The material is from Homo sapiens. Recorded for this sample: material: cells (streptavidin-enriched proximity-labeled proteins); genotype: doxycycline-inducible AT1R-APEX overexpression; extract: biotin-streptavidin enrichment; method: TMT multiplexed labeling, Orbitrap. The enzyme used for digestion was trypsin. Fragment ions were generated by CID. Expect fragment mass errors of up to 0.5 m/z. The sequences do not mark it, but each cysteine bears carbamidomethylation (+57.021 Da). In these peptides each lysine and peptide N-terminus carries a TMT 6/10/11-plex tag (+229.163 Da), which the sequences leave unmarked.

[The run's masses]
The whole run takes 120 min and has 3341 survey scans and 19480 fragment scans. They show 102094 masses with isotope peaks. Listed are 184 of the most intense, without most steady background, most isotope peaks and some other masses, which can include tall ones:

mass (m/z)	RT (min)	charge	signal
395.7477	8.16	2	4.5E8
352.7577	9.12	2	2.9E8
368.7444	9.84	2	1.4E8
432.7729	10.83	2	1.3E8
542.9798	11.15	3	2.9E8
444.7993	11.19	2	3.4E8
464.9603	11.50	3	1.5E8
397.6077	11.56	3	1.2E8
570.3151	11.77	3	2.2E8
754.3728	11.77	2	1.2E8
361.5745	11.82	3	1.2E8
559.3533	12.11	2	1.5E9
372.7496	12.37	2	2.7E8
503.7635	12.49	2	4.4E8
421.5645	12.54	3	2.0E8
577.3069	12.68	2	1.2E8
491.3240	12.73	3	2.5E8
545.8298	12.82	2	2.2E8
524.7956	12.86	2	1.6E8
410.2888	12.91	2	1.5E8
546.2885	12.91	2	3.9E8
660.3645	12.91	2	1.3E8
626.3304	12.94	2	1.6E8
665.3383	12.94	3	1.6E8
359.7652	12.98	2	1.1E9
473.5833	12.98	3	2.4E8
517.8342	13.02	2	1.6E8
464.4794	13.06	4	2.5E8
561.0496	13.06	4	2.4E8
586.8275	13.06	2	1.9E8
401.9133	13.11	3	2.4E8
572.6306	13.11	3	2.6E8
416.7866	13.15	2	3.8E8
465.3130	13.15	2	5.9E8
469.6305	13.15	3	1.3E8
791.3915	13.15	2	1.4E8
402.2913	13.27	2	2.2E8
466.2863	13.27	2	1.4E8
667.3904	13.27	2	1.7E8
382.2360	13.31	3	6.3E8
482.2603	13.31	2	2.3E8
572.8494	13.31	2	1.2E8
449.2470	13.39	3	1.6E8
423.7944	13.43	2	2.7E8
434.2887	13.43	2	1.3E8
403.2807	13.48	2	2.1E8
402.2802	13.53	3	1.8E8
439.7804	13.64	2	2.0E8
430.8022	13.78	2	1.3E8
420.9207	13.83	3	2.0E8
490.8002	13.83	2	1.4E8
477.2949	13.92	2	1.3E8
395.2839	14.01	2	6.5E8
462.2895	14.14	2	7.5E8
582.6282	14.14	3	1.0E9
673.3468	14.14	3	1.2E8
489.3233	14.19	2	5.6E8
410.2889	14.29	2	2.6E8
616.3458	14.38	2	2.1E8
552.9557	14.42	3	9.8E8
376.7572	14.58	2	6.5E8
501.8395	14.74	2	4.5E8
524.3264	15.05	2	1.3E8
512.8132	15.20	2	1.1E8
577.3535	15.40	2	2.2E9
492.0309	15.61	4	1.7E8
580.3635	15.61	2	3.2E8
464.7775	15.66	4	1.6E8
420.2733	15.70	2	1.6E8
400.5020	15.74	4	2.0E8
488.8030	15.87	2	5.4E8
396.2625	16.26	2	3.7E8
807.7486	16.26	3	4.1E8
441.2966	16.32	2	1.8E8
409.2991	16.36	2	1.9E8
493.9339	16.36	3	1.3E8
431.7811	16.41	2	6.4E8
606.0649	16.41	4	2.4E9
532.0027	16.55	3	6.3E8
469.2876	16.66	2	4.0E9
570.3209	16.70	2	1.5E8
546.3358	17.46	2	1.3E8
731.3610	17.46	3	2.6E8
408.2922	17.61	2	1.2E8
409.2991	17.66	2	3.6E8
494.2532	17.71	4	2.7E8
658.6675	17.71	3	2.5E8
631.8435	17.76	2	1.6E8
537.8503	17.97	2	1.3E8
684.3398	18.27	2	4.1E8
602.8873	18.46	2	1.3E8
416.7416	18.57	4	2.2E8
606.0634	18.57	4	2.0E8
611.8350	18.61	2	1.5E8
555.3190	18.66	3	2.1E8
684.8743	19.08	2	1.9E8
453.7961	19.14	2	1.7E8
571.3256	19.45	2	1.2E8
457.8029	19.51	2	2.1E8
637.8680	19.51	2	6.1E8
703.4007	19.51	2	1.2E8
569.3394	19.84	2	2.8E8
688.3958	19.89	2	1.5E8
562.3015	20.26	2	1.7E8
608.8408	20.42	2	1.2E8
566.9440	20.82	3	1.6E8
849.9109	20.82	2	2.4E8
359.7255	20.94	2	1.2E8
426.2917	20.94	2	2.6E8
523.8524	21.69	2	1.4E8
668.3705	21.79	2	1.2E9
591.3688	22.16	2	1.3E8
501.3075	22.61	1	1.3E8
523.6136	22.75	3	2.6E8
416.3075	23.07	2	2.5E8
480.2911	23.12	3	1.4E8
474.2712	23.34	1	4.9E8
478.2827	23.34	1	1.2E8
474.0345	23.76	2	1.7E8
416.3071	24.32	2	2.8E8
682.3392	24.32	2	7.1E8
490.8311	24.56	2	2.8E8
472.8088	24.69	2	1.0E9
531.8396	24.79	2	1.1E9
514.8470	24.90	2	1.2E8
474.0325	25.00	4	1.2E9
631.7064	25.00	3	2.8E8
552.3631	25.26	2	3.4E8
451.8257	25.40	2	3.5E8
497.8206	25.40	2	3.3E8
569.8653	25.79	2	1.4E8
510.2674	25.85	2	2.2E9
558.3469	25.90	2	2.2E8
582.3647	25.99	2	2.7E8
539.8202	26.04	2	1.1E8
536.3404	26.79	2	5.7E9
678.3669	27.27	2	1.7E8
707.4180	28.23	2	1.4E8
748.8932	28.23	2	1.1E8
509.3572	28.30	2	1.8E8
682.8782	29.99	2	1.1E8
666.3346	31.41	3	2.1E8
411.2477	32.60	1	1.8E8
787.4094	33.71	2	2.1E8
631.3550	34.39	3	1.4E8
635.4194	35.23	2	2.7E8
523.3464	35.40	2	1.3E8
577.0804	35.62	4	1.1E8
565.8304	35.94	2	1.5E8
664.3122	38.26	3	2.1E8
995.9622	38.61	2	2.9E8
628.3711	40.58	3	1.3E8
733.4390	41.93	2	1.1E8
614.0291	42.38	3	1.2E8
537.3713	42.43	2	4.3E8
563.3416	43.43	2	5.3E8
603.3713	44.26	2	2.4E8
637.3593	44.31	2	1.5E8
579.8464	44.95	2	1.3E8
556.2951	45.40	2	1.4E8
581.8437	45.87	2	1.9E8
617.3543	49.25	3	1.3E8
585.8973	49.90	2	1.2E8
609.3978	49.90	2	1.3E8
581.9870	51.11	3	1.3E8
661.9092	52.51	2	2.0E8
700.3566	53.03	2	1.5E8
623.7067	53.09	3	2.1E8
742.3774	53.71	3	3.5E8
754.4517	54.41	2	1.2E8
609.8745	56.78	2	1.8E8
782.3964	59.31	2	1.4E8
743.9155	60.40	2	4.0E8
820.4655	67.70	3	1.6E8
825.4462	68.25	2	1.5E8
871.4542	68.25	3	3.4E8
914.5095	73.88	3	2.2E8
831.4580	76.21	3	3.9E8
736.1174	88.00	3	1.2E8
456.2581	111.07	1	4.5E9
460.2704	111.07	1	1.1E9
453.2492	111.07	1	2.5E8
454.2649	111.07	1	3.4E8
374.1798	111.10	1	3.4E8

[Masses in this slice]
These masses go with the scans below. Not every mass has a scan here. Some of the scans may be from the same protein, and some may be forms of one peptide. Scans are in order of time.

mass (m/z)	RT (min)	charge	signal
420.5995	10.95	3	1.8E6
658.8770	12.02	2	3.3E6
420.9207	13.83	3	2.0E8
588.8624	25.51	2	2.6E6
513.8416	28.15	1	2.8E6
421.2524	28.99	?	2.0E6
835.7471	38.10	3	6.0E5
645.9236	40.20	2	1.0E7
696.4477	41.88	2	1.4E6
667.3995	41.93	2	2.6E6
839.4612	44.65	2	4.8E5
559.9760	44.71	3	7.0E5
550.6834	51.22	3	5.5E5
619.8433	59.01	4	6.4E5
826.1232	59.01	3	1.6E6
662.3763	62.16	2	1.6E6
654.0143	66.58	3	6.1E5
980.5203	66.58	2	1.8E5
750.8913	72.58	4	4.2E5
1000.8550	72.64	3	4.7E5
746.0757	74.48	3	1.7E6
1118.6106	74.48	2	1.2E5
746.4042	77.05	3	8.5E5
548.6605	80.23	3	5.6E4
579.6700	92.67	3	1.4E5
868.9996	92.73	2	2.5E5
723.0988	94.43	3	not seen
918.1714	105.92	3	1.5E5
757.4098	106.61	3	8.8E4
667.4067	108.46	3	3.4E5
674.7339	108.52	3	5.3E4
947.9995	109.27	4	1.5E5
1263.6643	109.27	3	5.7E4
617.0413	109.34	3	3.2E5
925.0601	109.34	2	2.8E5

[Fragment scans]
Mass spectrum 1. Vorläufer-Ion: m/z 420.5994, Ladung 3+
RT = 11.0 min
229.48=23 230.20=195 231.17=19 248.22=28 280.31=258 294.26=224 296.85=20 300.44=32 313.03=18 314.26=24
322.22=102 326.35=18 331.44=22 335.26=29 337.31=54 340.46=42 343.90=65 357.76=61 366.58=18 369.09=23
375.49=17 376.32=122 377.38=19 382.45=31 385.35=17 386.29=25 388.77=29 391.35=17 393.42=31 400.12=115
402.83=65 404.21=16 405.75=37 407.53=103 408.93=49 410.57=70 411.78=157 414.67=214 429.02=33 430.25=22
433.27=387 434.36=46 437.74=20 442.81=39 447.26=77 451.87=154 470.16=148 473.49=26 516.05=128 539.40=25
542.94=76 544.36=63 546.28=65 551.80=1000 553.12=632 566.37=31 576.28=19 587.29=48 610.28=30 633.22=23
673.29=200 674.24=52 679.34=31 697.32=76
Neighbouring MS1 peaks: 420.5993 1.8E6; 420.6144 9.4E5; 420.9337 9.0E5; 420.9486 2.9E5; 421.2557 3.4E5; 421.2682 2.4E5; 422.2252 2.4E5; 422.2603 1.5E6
Explained peaks: 376.32 [y1 +K], 433.27 [y2 +G], 546.28 [y3 +L], 386.29 [b1 +R], 377.38 [y1 iso1], 434.36 [y2 iso1]
Putative IDs:
1. RPSGSLGK, 0.98

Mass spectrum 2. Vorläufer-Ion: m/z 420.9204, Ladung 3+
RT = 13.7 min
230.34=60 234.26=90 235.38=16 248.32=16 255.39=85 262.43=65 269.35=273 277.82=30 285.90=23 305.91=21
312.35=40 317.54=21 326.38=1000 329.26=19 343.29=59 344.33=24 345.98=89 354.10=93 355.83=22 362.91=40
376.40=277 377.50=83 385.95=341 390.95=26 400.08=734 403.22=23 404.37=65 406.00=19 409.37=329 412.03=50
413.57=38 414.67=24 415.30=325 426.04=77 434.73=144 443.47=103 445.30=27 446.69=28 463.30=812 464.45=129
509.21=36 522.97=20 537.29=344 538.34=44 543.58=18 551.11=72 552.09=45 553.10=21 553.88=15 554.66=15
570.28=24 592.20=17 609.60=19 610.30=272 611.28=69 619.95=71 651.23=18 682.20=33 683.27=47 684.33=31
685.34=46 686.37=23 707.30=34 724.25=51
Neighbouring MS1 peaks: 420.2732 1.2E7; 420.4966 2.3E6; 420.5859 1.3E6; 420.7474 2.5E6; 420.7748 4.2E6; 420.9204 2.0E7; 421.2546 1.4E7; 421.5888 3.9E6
Explained peaks: 376.40 [y1 +K], 610.30 [y3 +SF], 326.38 [b4++], 443.47 [b6++ +SF], 434.73 [b6-NH3++ or b6-H2O++], 415.30 [p-H2O+++], 377.50 [y1 iso1], 611.28 [y3 iso1]
Putative IDs:
1. NGHLSFK, 0.75

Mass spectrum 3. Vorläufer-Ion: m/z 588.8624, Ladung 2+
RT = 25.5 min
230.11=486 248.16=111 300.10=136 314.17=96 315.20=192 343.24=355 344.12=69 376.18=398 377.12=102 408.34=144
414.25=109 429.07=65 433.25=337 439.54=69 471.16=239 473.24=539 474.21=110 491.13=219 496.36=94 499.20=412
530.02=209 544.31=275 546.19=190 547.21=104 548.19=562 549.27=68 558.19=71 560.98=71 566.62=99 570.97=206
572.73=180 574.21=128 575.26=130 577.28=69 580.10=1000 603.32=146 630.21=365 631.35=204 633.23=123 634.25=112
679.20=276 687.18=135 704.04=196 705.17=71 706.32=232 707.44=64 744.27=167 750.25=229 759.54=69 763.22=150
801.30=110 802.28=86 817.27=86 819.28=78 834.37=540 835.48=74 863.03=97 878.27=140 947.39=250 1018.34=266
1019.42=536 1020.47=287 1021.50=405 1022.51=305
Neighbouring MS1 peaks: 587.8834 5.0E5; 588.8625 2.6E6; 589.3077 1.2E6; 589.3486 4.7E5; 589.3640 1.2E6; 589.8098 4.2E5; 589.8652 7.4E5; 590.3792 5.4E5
Explained peaks: 376.18 [y1 +K], 433.25 [y2 +G], 603.32 [y4 +GL], 834.37 [y6 +AC], 343.24 [b1 +I], 414.25 [b2 +A], 574.21 [b3 +C], 744.27 [b5 +GL], 801.30 [b6 +G], 315.20 [a1], 546.19 [a3], 580.10 [p-H2O++], 377.12 [y1 iso1], 835.48 [y6 iso1]
Putative IDs:
1. IACGLGK, 0.99

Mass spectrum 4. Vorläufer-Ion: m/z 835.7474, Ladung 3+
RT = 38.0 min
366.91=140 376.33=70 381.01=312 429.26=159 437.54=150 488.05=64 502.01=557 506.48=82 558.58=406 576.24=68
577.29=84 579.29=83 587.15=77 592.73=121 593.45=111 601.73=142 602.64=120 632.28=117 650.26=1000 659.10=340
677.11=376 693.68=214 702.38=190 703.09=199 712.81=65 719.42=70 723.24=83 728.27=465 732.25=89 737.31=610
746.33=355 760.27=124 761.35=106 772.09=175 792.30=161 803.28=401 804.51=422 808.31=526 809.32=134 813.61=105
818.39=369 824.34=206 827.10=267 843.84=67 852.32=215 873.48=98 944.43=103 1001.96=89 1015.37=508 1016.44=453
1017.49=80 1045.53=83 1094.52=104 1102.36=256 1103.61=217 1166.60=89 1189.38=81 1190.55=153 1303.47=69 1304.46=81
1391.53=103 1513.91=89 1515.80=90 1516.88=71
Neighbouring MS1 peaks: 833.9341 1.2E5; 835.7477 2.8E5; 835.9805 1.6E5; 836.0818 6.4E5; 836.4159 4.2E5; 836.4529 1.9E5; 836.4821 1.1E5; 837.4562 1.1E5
Explained peaks: 803.28 [y7], 1015.37 [y9 +PD], 1102.36 [y10 +S], 1189.38 [y11 +S], 1303.47 [y12 +N], 429.26 [b2 +QA], 760.27 [b5 +PPH], 381.01 [b5++], 437.54 [b6++ +I], 502.01 [b7++ +E], 558.58 [b8++ +L], 601.73 [b9++ +S], 659.10 [b10++ +N], 702.38 [b11++ +S], 746.33 [b12++ +S], 852.32 [b14++ +PD], 1001.96 [b17++ +PMA], 873.48 [b6 or y16++]
Putative IDs:
1. QAPPHIELSNSSPDPMAEAER, 0.99

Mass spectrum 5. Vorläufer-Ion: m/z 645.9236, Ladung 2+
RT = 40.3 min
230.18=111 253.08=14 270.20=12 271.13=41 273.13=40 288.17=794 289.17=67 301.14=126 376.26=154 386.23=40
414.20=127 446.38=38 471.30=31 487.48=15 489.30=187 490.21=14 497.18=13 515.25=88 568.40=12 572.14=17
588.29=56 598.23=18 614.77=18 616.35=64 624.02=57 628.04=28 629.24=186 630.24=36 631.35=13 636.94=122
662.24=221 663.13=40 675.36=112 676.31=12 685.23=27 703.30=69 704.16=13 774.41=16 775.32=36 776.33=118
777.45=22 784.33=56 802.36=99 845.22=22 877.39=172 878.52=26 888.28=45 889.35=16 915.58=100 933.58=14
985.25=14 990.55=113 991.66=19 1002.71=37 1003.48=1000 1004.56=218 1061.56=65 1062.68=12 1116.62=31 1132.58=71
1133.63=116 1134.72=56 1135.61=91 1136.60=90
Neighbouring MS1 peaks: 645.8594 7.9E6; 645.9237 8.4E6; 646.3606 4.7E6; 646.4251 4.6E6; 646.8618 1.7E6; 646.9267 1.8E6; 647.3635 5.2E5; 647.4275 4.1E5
Explained peaks: 376.26 [y1 +K], 489.30 [y2 +L], 675.36 [y4 +SV], 776.33 [y5 +T], 877.39 [y6 +T], 990.55 [y7 +L], 301.14 [b1 +A], 414.20 [b2 +L], 515.25 [b3 +T], 616.35 [b4 +T], 703.30 [b5 +S], 802.36 [b6 +V], 915.58 [b7 +L], 471.30 [y2-H2O], 784.33 [b6-H2O], 273.13 [a1], 386.23 [a2], 636.94 [p-H2O++], 490.21 [y2 iso1], 676.31 [y4 iso1], 704.16 [b5 iso1], 777.45 [y5 iso1], 878.52 [y6 iso1], 991.66 [y7 iso1]
Putative IDs:
1. ALTTSVLK, 0.99

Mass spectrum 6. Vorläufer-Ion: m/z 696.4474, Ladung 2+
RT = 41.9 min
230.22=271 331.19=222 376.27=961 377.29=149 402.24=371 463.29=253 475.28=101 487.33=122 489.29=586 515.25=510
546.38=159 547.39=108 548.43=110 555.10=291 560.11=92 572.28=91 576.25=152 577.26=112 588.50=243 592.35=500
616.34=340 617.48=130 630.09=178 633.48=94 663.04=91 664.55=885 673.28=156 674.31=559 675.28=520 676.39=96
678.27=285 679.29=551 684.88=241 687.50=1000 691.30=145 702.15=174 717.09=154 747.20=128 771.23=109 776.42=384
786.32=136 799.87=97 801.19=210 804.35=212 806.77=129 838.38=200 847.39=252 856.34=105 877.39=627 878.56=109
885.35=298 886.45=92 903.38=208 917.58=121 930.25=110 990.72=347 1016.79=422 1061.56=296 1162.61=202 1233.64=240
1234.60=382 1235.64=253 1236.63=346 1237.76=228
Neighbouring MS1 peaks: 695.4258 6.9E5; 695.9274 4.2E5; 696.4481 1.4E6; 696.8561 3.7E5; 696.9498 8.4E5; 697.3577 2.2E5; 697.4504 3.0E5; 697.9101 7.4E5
Against scan 5, the neutral mass is about 101.05 Da heavier. Shared peaks include scan 5's y1, y2, y5, y6 and y7. Moved by the same mass: scan 5's b1 to 402.24 (b2 here), b2 to 515.25 (b3 here), b3 to 616.34 (b4 here), b5 to 804.35 (b6 here), b6 to 903.38 (b7 here).
Explained peaks: 376.27 [y1 +K], 489.29 [y2 +L], 588.50 [y3 +V], 776.42 [y5 +TS], 877.39 [y6 +T], 990.72 [y7 +L], 1061.56 [y8 +A], 331.19 [b1 +T], 402.24 [b2 +A], 515.25 [b3 +L], 616.34 [b4 +T], 804.35 [b6 +TS], 903.38 [b7 +V], 1016.79 [b8 +L], 786.32 [b6-H2O], 885.35 [b7-H2O], 487.33 [a3], 687.50 [p-H2O++], 377.29 [y1 iso1], 617.48 [b4 iso1], 878.56 [y6 iso1], 886.45 [b7-H2O iso1]
Putative IDs:
1. TALTTSVLK, 0.99

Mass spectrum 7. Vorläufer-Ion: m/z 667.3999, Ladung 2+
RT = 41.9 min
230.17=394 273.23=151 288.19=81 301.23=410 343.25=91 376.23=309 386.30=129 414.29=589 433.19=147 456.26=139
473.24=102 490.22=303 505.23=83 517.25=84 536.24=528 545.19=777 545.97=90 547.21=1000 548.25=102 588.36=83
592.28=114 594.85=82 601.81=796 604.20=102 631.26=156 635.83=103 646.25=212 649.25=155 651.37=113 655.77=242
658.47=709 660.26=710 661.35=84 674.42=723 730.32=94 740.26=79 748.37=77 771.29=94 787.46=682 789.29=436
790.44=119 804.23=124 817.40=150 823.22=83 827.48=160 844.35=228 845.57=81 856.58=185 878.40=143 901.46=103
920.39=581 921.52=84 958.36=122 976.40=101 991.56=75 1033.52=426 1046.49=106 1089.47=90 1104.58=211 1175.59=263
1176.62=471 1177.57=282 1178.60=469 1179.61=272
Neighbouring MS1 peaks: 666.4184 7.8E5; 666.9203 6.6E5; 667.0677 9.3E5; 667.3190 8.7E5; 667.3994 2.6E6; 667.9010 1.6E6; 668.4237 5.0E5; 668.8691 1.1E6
Explained peaks: 376.23 [y1 +K], 433.19 [y2 +G], 490.22 [y3 +G], 547.21 [y4 +G], 660.26 [y5 +L], 789.29 [y6 +E], 920.39 [y7 +M], 1033.52 [y8 +L], 301.23 [b1 +A], 414.29 [b2 +L], 545.19 [b3 +M], 674.42 [b4 +E], 787.46 [b5 +L], 844.35 [b6 +G], 901.46 [b7 +G], 958.36 [b8 +G], 473.24 [y3-NH3], 517.25 [a3], 646.25 [a4], 386.30 [a2 or y6-H2O++], 658.47 [p-H2O++], 548.25 [y4 iso1], 661.35 [y5 iso1], 790.44 [y6 iso1], 921.52 [y7 iso1]
Putative IDs:
1. ALMELGGGK, 0.99

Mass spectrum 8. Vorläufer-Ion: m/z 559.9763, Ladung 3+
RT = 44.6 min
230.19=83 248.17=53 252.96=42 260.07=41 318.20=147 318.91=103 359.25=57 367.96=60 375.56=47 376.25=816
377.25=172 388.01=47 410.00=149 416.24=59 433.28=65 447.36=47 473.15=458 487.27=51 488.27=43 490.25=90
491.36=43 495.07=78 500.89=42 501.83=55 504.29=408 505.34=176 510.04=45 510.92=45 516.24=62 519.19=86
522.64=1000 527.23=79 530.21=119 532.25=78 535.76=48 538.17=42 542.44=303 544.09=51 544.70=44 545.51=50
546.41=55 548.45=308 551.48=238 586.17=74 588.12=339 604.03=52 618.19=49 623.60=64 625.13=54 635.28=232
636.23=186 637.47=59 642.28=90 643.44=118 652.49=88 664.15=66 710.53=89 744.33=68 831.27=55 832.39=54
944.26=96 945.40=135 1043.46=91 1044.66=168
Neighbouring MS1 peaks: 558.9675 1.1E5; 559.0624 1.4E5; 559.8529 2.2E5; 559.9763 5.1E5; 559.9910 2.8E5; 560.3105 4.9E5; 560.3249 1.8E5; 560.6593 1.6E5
Explained peaks: 376.25 [y1 +K], 504.29 [y2 +Q], 635.28 [y3 +M], 318.20 [y3++], 831.27 [b5], 944.26 [b6 +L], 473.15 [b6++], 1043.46 [b7 +V], 522.64 [b7++], 588.12 [b8++ +M], 487.27 [y2-NH3], 377.25 [y1 iso1], 505.34 [y2 iso1]
Putative IDs:
1. EEEVDLVMQK, 0.99

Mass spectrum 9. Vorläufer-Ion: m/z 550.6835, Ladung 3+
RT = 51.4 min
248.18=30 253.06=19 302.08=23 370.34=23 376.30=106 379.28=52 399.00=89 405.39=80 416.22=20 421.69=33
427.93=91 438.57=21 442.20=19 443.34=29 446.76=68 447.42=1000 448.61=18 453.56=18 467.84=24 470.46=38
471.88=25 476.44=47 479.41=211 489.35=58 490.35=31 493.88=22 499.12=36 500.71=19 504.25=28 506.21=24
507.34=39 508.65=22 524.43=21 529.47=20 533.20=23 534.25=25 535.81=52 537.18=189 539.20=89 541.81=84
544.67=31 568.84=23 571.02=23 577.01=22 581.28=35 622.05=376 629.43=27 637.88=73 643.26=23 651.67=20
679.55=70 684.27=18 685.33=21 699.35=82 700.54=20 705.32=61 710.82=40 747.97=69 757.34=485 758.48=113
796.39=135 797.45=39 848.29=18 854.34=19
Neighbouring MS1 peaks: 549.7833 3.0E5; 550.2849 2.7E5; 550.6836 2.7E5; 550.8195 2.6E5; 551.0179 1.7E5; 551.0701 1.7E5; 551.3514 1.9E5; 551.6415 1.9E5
Explained peaks: 376.30 [y1 +K], 489.35 [y2 +I], 699.35 [y4 +PI], 796.39 [y5 +P], 399.00 [y5++], 447.42 [y6++ +P], 504.25 [y7++ +N], 643.26 [b4], 757.34 [b5 +N], 427.93 [b6++ +P], 700.54 [y4 iso1], 758.48 [b5 iso1], 797.45 [y5 iso1]
Putative IDs:
1. VLNSNPPPIIK, 0.99

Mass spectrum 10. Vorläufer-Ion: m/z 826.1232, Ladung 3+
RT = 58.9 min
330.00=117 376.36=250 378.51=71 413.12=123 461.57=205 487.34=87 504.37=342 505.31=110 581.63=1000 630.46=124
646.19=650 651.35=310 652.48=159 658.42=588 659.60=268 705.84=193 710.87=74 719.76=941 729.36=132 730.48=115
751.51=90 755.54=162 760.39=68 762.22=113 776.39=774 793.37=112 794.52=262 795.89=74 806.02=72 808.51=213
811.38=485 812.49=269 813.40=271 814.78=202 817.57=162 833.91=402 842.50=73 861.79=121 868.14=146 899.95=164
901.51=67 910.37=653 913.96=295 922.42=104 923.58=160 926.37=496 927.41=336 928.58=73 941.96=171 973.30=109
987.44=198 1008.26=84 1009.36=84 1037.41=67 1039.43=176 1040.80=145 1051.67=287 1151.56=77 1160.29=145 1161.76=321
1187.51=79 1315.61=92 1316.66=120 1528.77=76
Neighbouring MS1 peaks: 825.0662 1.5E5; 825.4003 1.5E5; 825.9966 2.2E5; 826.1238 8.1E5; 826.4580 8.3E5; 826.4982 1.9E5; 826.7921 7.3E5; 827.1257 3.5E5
Explained peaks: 376.36 [y1 +K], 504.37 [y2 +Q], 651.35 [y3 +F], 811.38 [y4 +C], 926.37 [y5 +D], 1039.43 [y6 +L], 1315.61 [y8 +EF], 813.40 [y11++ +PPD], 861.79 [y12++ +P], 910.37 [y13++ +P], 330.00 [b2++ +AK], 755.54 [b3 +P], 378.51 [b3++], 1161.76 [b7], 581.63 [b7++], 646.19 [b8++ +E], 719.76 [b9++ +F], 776.39 [b10++ +L], 833.91 [b11++ +D], 913.96 [b12++ +C], 987.44 [b13++ +F], 487.34 [y2-NH3], 793.37 [y4-H2O], 630.46 [a2], 658.42 [b2 or y8++], 505.31 [y2 iso1], 652.48 [y3 iso1], 812.49 [y4 iso1], 927.41 [y5 iso1]
Putative IDs:
1. AKPPPPDEFLDCFQK, 0.99

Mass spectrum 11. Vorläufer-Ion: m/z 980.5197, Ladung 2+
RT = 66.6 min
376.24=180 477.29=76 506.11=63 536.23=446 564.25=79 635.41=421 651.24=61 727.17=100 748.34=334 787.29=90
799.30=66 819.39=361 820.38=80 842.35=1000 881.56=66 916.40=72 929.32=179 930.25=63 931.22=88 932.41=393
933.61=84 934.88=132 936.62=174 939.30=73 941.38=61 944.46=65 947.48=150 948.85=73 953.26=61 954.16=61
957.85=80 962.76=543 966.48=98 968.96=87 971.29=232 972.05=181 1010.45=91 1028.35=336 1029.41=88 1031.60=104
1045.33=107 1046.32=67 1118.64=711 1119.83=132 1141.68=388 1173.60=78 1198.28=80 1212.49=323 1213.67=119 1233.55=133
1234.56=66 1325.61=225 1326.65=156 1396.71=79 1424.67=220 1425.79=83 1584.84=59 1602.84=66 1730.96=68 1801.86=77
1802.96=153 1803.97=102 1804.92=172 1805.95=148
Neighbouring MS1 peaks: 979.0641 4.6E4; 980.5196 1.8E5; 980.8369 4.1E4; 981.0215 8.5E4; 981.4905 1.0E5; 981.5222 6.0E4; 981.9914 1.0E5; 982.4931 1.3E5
Explained peaks: 376.24 [y1 +K], 635.41 [y3 +VC], 748.34 [y4 +L], 819.39 [y5 +A], 932.41 [y6 +L], 1031.60 [y7 +V], 1118.64 [y8 +S], 1233.55 [y9 +D], 477.29 [b2 +SC], 564.25 [b3 +S], 727.17 [b4 +Y], 842.35 [b5 +D], 929.32 [b6 +S], 1028.35 [b7 +V], 1212.49 [b9 +LA], 1325.61 [b10 +L], 1424.67 [b11 +V], 1584.84 [b12 +C], 1010.45 [b7-H2O], 536.23 [y2 or a3], 971.29 [p-H2O++], 820.38 [y5 iso1], 930.25 [b6 iso1], 933.61 [y6 iso1], 1029.41 [b7 iso1], 1119.83 [y8 iso1], 1213.67 [b9 iso1], 1234.56 [y9 iso1], 1326.65 [b10 iso1], 1425.79 [b11 iso1]
Putative IDs:
1. SCSYDSVLALVCK, 0.99

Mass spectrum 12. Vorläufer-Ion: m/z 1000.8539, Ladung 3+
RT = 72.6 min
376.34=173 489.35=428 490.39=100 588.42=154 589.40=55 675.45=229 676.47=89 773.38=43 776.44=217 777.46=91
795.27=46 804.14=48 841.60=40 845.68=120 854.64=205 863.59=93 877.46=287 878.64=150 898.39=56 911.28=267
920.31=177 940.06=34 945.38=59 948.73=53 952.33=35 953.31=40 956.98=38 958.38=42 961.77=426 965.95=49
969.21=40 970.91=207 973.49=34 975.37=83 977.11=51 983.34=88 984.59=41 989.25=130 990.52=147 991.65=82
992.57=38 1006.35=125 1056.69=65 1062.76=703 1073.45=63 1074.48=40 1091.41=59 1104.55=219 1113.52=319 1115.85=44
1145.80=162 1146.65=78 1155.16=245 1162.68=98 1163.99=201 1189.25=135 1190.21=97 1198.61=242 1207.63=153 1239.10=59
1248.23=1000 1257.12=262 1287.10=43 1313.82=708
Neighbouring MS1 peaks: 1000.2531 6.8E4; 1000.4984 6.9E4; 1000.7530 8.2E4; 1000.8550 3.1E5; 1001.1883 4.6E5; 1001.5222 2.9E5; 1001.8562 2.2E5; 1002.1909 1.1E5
Relative to scan 6, the neutral mass is about 1608.66 Da heavier. The peaks in common include scan 6's y1, y2, y3, y5, y6 and y7.
Explained peaks: 376.34 [y1 +K], 489.35 [y2 +L], 588.42 [y3 +V], 675.45 [y4 +S], 776.44 [y5 +T], 877.46 [y6 +T], 990.52 [y7 +L], 1162.68 [y9 +TA], 958.38 [b6], 1073.45 [b7 +D], 863.59 [b13++], 920.31 [b14++ +L], 970.91 [b15++ +T], 1006.35 [b16++ +A], 1062.76 [b17++ +L], 1113.52 [b18++ +T], 1163.99 [b19++ +T], 854.64 [b13-H2O++], 961.77 [b15-H2O++], 490.39 [y2 iso1], 589.40 [y3 iso1], 676.47 [y4 iso1], 777.46 [y5 iso1], 878.64 [y6 iso1], 991.65 [y7 iso1], 1074.48 [b7 iso1]
Putative IDs:
1. TFHETLDCCGSSTLTALTTSVLK, 0.99

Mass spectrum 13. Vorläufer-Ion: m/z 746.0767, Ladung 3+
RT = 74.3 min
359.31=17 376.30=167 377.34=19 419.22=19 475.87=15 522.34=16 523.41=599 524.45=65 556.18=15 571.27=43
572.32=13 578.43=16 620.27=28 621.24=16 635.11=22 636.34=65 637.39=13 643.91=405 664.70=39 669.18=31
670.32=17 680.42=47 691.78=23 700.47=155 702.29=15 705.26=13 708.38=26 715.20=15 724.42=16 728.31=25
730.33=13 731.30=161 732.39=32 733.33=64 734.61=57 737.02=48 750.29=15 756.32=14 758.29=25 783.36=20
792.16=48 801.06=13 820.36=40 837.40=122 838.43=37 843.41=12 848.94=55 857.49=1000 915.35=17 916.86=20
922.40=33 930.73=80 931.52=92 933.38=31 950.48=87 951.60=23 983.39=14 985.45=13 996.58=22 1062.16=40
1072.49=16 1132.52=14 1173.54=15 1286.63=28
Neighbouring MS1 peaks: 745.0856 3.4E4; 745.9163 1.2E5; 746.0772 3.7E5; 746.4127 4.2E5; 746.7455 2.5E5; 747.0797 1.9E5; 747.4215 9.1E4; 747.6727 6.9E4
Explained peaks: 376.30 [y1 +K], 523.41 [y2 +F], 636.34 [y3 +L], 837.40 [y5 +SN], 950.48 [y6 +I], 571.27 [b3 +NNL], 731.30 [b4 +C], 1286.63 [b10], 643.91 [b10++], 700.47 [b11++ +I], 857.49 [b14++ +SNL], 733.33 [y4-NH3], 820.36 [y5-NH3], 377.34 [y1 iso1], 524.45 [y2 iso1], 572.32 [b3 iso1], 637.39 [y3 iso1], 838.43 [y5 iso1], 951.60 [y6 iso1]
Putative IDs:
1. NNLCPSGSNIISNLFK, 0.99

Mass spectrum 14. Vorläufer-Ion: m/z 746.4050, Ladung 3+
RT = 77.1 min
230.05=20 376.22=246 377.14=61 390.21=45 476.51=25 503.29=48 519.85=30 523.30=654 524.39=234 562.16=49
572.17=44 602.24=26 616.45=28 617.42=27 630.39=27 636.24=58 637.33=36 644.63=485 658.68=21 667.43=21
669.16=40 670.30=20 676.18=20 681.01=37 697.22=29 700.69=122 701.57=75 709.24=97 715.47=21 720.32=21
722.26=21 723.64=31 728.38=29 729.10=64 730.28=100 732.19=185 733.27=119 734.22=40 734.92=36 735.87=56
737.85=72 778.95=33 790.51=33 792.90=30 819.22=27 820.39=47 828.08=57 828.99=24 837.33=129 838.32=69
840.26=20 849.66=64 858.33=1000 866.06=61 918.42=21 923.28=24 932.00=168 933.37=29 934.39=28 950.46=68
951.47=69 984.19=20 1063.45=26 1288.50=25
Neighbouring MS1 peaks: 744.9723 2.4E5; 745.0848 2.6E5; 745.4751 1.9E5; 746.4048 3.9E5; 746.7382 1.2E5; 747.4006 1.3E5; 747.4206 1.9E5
Against scan 13, this peptide measures about 0.98 Da heavier. Shared peaks include that scan's b11++, y1, y2, y3, y5 and y6.
Explained peaks: 376.22 [y1 +K], 523.30 [y2 +F], 636.24 [y3 +L], 837.33 [y5 +SN], 950.46 [y6 +I], 1063.45 [y7 +I], 572.17 [b3 +NN(deam)L], 732.19 [b4 +C], 644.63 [b10++], 700.69 [b11++ +I], 858.33 [b14++ +SNL], 820.39 [y5-NH3], 377.14 [y1 iso1], 524.39 [y2 iso1], 838.32 [y5 iso1]
Putative IDs:
1. NN(deam)LCPSGSNIISNLFK, 0.55
2. N(deam)NLCPSGSNIISNLFK, 0.40
Localization is not certain.

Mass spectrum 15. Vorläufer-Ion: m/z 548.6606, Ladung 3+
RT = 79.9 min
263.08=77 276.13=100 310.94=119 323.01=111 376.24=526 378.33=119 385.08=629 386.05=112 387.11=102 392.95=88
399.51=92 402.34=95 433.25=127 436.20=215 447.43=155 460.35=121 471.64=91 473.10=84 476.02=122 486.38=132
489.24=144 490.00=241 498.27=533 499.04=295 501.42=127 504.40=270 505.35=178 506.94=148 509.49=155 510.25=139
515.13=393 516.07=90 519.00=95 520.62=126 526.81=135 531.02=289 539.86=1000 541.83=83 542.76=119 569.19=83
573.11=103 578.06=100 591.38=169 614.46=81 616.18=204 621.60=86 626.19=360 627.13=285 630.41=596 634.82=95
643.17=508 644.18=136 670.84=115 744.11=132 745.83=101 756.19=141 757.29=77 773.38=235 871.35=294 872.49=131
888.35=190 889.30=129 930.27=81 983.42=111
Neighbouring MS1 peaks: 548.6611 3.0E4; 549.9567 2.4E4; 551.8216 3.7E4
Explained peaks: 385.08 [y3 +PIR], 498.27 [y4 +L], 626.19 [y5 +Q], 773.38 [y6 +F], 888.35 [y7 +D], 501.42 [y8++ +L], 515.13 [b3 +ATI], 643.17 [b4 +Q], 871.35 [b6 +LD], 630.41 [b9++ +FQL], 542.76 [p-H2O+++], 386.05 [y3 iso1], 516.07 [b3 iso1], 644.18 [b4 iso1], 872.49 [b6 iso1], 889.30 [y7 iso1]
Putative IDs:
1. ATIQLDFQLPIR, 0.99

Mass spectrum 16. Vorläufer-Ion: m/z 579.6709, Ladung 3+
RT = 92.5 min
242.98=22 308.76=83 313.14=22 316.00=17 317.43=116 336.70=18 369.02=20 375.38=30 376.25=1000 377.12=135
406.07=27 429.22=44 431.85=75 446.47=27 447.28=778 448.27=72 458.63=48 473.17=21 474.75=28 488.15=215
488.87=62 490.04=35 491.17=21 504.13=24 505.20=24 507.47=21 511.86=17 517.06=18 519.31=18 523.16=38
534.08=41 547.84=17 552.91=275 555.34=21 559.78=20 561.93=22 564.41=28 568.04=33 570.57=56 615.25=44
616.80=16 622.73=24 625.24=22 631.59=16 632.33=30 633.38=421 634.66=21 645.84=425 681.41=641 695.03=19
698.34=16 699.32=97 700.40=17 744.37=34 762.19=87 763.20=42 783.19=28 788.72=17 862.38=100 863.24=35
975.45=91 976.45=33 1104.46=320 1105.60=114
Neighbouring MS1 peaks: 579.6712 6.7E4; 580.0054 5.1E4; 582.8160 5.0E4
Explained peaks: 376.25 [y1 +K], 447.28 [y2 +A], 633.38 [y3 +W], 317.43 [y3++], 762.19 [y4 +E], 699.32 [b4], 862.38 [b5 +Y], 431.85 [b5++], 975.45 [b6 +L], 488.15 [b6++], 1104.46 [b7 +E], 552.91 [b7++], 645.84 [b8++ +W], 681.41 [b9++ +A], 615.25 [y3-H2O], 744.37 [y4-H2O], 377.12 [y1 iso1], 448.27 [y2 iso1], 700.40 [b4 iso1], 763.20 [y4 iso1], 863.24 [b5 iso1], 976.45 [b6 iso1], 1105.60 [b7 iso1]
Putative IDs:
1. NILEYLEWAK, 0.99

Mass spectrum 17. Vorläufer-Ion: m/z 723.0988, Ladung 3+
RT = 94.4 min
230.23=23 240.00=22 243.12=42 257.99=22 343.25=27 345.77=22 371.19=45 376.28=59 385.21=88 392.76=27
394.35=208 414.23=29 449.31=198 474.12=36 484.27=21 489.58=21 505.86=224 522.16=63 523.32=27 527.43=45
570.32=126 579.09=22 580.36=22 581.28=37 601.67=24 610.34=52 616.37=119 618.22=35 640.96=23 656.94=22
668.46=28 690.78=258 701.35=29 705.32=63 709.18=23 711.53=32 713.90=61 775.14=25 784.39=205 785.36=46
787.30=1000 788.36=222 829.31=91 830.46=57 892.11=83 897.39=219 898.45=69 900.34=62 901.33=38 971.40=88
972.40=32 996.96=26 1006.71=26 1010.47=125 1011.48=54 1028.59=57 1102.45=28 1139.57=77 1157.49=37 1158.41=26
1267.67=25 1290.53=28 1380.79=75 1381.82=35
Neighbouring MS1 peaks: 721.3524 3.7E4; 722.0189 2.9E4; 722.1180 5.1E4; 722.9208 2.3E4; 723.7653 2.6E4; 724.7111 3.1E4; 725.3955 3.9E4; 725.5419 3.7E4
Explained peaks: 385.21 [y3 +PLR], 522.16 [y4 +H], 787.30 [y7 +PPA], 394.35 [y7++], 900.34 [y8 +L], 1028.59 [y9 +Q], 1157.49 [y10 +E], 343.25 [b1 +L], 414.23 [b2 +A], 527.43 [b3 +L], 784.39 [b5 +EQ], 897.39 [b6 +L], 449.31 [b6++], 1010.47 [b7 +L], 1139.57 [b8 +E], 1267.67 [b9 +Q], 1380.79 [b10 +L], 690.78 [b10++], 892.11 [b14++], 996.96 [b16++ +PL], 505.86 [b7++ or y9-H2O++], 570.32 [b8++ or y10-H2O++], 523.32 [y4 iso1], 785.36 [b5 iso1], 788.36 [y7 iso1], 898.45 [b6 iso1], 901.33 [y8 iso1], 1158.41 [y10 iso1], 1381.82 [b10 iso1]
Putative IDs:
1. LALEQLLEQLPPAHPLR, 0.99

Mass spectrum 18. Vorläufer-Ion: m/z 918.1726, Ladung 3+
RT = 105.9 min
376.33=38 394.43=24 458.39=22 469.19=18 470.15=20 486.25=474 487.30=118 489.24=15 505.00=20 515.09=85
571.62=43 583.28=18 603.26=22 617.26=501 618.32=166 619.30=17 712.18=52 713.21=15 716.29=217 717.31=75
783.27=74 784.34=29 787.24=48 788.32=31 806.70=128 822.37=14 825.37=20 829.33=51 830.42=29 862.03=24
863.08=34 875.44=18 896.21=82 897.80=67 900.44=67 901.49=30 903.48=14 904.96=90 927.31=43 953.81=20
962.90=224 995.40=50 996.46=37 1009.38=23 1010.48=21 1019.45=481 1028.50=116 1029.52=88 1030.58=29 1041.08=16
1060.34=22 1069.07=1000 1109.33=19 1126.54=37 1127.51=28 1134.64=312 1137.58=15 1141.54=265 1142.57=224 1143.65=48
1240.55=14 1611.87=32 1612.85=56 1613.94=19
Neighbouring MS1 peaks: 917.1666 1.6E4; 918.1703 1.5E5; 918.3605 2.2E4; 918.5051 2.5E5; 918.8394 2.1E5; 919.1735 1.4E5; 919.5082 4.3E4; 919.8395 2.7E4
Explained peaks: 486.25 [y4], 617.26 [y5 +M], 829.33 [y7 +LV], 900.44 [y8 +A], 1029.52 [y9 +E], 1142.57 [y10 +L], 1611.87 [y14], 806.70 [y14++], 863.08 [y15++ +L], 489.24 [b2 +CV], 603.26 [b3 +N], 787.24 [b5 +IA], 1028.50 [b7 +QL], 1141.54 [b8 +L], 962.90 [b15++], 1069.07 [b17++ +LV], 515.09 [y9++ or b7++], 716.29 [y6 or b4], 1019.45 [y18++ or b16++], 487.30 [y4 iso1], 618.32 [y5 iso1], 788.32 [b5 iso1], 830.42 [y7 iso1], 901.49 [y8 iso1], 1030.58 [y9 iso1], 1143.65 [y10 iso1]
Putative IDs:
1. CVNIAQLLPQEDLEALVMPTLR, 0.99

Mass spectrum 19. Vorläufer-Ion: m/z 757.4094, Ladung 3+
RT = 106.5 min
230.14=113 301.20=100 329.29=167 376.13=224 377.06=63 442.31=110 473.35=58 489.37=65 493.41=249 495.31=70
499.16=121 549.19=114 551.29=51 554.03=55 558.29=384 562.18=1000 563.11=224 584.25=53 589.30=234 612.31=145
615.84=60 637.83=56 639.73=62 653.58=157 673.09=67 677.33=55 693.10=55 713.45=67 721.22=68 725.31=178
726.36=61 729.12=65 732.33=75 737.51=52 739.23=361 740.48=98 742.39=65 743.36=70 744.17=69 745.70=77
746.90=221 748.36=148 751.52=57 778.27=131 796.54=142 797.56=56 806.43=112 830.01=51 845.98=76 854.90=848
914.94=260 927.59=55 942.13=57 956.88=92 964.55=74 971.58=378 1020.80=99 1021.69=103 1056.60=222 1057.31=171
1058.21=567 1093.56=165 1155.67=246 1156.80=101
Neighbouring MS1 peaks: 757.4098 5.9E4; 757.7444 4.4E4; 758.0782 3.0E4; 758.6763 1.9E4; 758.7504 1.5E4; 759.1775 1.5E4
Explained peaks: 376.13 [y1 +K], 562.18 [y2 +W], 677.33 [y3 +D], 778.27 [y4 +T], 558.29 [y7++ +EGE(na)], 615.84 [y8++ +D], 830.01 [y12++], 914.94 [y14++ +GI], 971.58 [y15++ +L], 329.29 [b1 +V], 442.31 [b2 +L], 499.16 [b3 +G], 612.31 [b4 +I], 725.31 [b5 +L], 796.54 [b6 +A], 927.59 [b7 +M], 1155.67 [b9 +ID], 746.90 [b12++ +EGE(na)], 854.90 [b14++ +TD], 845.98 [b14-H2O++], 301.20 [a1], 751.52 [p-H2O+++], 377.06 [y1 iso1], 563.11 [y2 iso1], 726.36 [b5 iso1], 1156.80 [b9 iso1]
Putative IDs:
1. VLGILAMIDEGETDWK with a sodium ion in place of a proton (+21.982 Da); the site is not settled, 0.90

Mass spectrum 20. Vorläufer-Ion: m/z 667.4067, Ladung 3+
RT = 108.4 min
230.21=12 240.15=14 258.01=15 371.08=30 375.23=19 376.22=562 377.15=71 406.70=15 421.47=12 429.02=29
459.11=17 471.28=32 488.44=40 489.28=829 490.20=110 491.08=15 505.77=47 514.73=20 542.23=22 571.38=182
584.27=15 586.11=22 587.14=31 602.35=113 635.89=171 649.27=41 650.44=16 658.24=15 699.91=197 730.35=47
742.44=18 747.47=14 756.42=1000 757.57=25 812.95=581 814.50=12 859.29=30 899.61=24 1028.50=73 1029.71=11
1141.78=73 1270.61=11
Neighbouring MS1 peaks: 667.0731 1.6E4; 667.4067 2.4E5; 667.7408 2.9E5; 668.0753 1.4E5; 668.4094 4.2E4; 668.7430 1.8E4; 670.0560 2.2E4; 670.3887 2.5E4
Explained peaks: 376.22 [y1 +K], 489.28 [y2 +I], 602.35 [y3 +L], 730.35 [y4 +Q], 859.29 [y5 +E], 899.61 [b6], 1028.50 [b7 +E], 1141.78 [b8 +I], 571.38 [b8++], 1270.61 [b9 +E], 635.89 [b9++], 699.91 [b10++ +Q], 756.42 [b11++ +L], 812.95 [b12++ +I], 471.28 [y2-H2O], 542.23 [y7-H2O++], 505.77 [b7-H2O++], 377.15 [y1 iso1], 490.20 [y2 iso1]
Putative IDs:
1. NLELLSEIEQLIK, 0.99

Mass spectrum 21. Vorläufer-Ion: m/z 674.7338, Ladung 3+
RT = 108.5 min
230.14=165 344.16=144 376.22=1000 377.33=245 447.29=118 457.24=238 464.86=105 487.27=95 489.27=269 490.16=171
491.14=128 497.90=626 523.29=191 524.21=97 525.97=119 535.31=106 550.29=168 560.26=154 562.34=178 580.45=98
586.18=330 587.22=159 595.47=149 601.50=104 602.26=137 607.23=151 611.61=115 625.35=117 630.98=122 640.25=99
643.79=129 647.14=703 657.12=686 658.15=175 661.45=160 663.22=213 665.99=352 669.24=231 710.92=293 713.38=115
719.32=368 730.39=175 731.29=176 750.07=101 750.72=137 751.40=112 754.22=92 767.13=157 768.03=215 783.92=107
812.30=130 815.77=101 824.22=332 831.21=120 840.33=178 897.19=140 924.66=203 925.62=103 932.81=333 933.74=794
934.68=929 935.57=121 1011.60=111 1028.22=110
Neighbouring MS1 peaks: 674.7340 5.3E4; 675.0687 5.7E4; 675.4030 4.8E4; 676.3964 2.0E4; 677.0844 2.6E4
Against scan 20, the neutral mass is about 21.98 Da heavier. Shared peaks include that scan's y1, y2, y3 and y4. Shifted by that mass, divided by the ion's charge: scan 20's b9++ to 647.14, b10++ to 710.92, b12++ to 824.22.
Explained peaks: 376.22 [y1 +K], 489.27 [y2 +I], 602.26 [y3 +L], 730.39 [y4 +Q], 497.90 [y6++ +IE(na)], 719.32 [y10++], 783.92 [y11++ +E], 344.16 [b1 +N], 457.24 [b2 +L], 586.18 [b3 +E], 647.14 [b9++], 710.92 [b10++ +Q], 824.22 [b12++ +LI], 713.38 [y4-NH3], 562.34 [y7++ or b8-H2O++], 377.33 [y1 iso1], 587.22 [b3 iso1]
Putative IDs:
1. NLELLSEIEQLIK + a sodium ion in place of a proton (+21.982 Da) (site open), 0.90

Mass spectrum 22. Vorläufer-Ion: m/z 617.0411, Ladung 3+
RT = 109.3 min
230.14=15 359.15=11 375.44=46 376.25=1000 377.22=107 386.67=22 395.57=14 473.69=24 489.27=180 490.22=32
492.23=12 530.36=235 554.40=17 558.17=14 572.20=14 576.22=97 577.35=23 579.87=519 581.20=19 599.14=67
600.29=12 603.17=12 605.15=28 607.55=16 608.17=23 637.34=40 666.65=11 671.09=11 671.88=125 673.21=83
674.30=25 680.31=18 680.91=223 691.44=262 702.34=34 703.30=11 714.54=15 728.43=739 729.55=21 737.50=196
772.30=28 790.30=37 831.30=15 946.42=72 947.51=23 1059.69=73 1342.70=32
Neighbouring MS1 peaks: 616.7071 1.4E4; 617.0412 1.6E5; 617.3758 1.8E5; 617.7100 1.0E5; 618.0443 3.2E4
Explained peaks: 376.25 [y1 +K], 489.27 [y2 +L], 576.22 [y3 +S], 691.44 [y4 +D], 790.30 [y5 +V], 702.34 [b4], 946.42 [b6 +ED], 473.69 [b6++], 1059.69 [b7 +L], 530.36 [b7++], 579.87 [b8++ +V], 637.34 [b9++ +D], 737.50 [b11++ +SL], 673.21 [y4-H2O], 772.30 [y5-H2O], 728.43 [b11-H2O++], 377.22 [y1 iso1], 577.35 [y3 iso1], 703.30 [b4 iso1], 947.51 [b6 iso1]
Putative IDs:
1. LFLVEDLVDSLK, 0.99

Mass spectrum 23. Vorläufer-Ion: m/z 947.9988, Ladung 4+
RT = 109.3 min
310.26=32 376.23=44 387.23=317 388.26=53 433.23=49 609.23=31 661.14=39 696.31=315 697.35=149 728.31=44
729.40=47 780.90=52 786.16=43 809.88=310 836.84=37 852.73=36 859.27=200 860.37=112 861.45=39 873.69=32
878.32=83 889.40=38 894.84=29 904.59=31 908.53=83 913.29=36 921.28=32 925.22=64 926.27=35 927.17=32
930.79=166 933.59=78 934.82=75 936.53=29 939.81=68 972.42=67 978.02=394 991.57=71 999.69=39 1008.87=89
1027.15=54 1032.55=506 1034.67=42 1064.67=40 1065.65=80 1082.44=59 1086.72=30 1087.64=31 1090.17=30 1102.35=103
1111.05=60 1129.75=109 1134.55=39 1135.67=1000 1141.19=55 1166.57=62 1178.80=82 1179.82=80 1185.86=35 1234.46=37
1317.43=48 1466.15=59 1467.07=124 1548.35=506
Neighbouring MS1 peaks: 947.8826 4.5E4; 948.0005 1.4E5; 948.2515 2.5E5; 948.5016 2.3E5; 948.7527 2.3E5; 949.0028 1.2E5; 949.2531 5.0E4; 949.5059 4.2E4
Explained peaks: 387.23 [y3 +PDR], 696.31 [y6 +PLV], 859.27 [y7 +Y], 972.42 [y8 +L], 1086.72 [y18++], 1135.67 [b8], 1234.46 [b9 +V], 809.88 [b12++ +LNR], 1008.87 [b16++], 1178.80 [b19++ +LQV], 388.26 [y3 iso1], 697.35 [y6 iso1], 860.37 [y7 iso1]
Putative IDs:
1. FLDNSLDTVLNRPPGFLQVCDWLYPLVPDR, 0.90

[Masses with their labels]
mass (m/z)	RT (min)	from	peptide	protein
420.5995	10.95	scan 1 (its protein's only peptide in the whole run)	RPSGSLGK	GPRC5B (rests on one peptide)
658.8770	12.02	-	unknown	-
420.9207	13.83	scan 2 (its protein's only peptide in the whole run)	NGHLSFK (uncertain)	GNPDA2, if the peptide is right (rests on one peptide)
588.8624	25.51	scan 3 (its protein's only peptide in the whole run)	IACGLGK	JKAMP (rests on one peptide)
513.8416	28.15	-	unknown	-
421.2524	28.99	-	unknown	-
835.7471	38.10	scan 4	QAPPHIELSNSSPDPMAEAER	PALM2AKAP2
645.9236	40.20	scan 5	ALTTSVLK	CD81
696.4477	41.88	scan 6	TALTTSVLK	CD81
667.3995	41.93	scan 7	ALMELGGGK	FAM171A1
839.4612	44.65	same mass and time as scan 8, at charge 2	EEEVDLVMQK	CDC42BPA
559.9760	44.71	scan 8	EEEVDLVMQK	CDC42BPA
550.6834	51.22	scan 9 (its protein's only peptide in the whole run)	VLNSNPPPIIK	NDC1 (rests on one peptide)
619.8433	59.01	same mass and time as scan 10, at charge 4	AKPPPPDEFLDCFQK	EPS8
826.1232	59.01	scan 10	AKPPPPDEFLDCFQK	EPS8
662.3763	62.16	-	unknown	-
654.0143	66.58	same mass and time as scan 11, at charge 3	SCSYDSVLALVCK	EPS8
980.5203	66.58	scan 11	SCSYDSVLALVCK	EPS8
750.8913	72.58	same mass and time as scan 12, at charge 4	TFHETLDCCGSSTLTALTTSVLK	CD81
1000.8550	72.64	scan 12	TFHETLDCCGSSTLTALTTSVLK	CD81
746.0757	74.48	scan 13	NNLCPSGSNIISNLFK	CD81
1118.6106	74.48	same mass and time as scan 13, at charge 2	NNLCPSGSNIISNLFK	CD81
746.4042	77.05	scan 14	NN(deam)LCPSGSNIISNLFK (site uncertain)	CD81
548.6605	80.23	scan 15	ATIQLDFQLPIR	TARS1 (or a close relative)
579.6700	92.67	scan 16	NILEYLEWAK	CDC42BPA
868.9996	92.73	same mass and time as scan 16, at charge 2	NILEYLEWAK	CDC42BPA
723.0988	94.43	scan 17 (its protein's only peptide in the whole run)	LALEQLLEQLPPAHPLR	PKN3 (rests on one peptide)
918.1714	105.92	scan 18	CVNIAQLLPQEDLEALVMPTLR	PPP2R1A
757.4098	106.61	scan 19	VLGILAMIDEGETDWK + a sodium ion in place of a proton (+21.982 Da) (site open)	PPA1
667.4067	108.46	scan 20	NLELLSEIEQLIK	CDC42BPA
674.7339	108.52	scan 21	NLELLSEIEQLIK with a sodium ion in place of a proton (+21.982 Da) (unlocalised)	CDC42BPA
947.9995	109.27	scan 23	FLDNSLDTVLNRPPGFLQVCDWLYPLVPDR	SPART
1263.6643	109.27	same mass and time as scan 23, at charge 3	FLDNSLDTVLNRPPGFLQVCDWLYPLVPDR	SPART
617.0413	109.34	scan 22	LFLVEDLVDSLK	RTN3
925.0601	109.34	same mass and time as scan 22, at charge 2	LFLVEDLVDSLK	RTN3

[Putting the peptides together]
- Scans 5, 6, 12, 13 and 14: 4 peptides of CD81 antigen (CD81, P60033). These scans cover residues 149-187 of its 236 residues.
- Scans 8, 16, 20 and 21: 3 peptides of Serine/threonine-protein kinase MRCK alpha (CDC42BPA, Q5VT25). These scans cover residues 52-61, 604-613 and 921-933 of its 1732 residues.
- Scans 10 and 11: 2 peptides of Epidermal growth factor receptor kinase substrate 8 (EPS8, Q12929). These scans cover residues 142-154 and 320-334 of its 822 residues.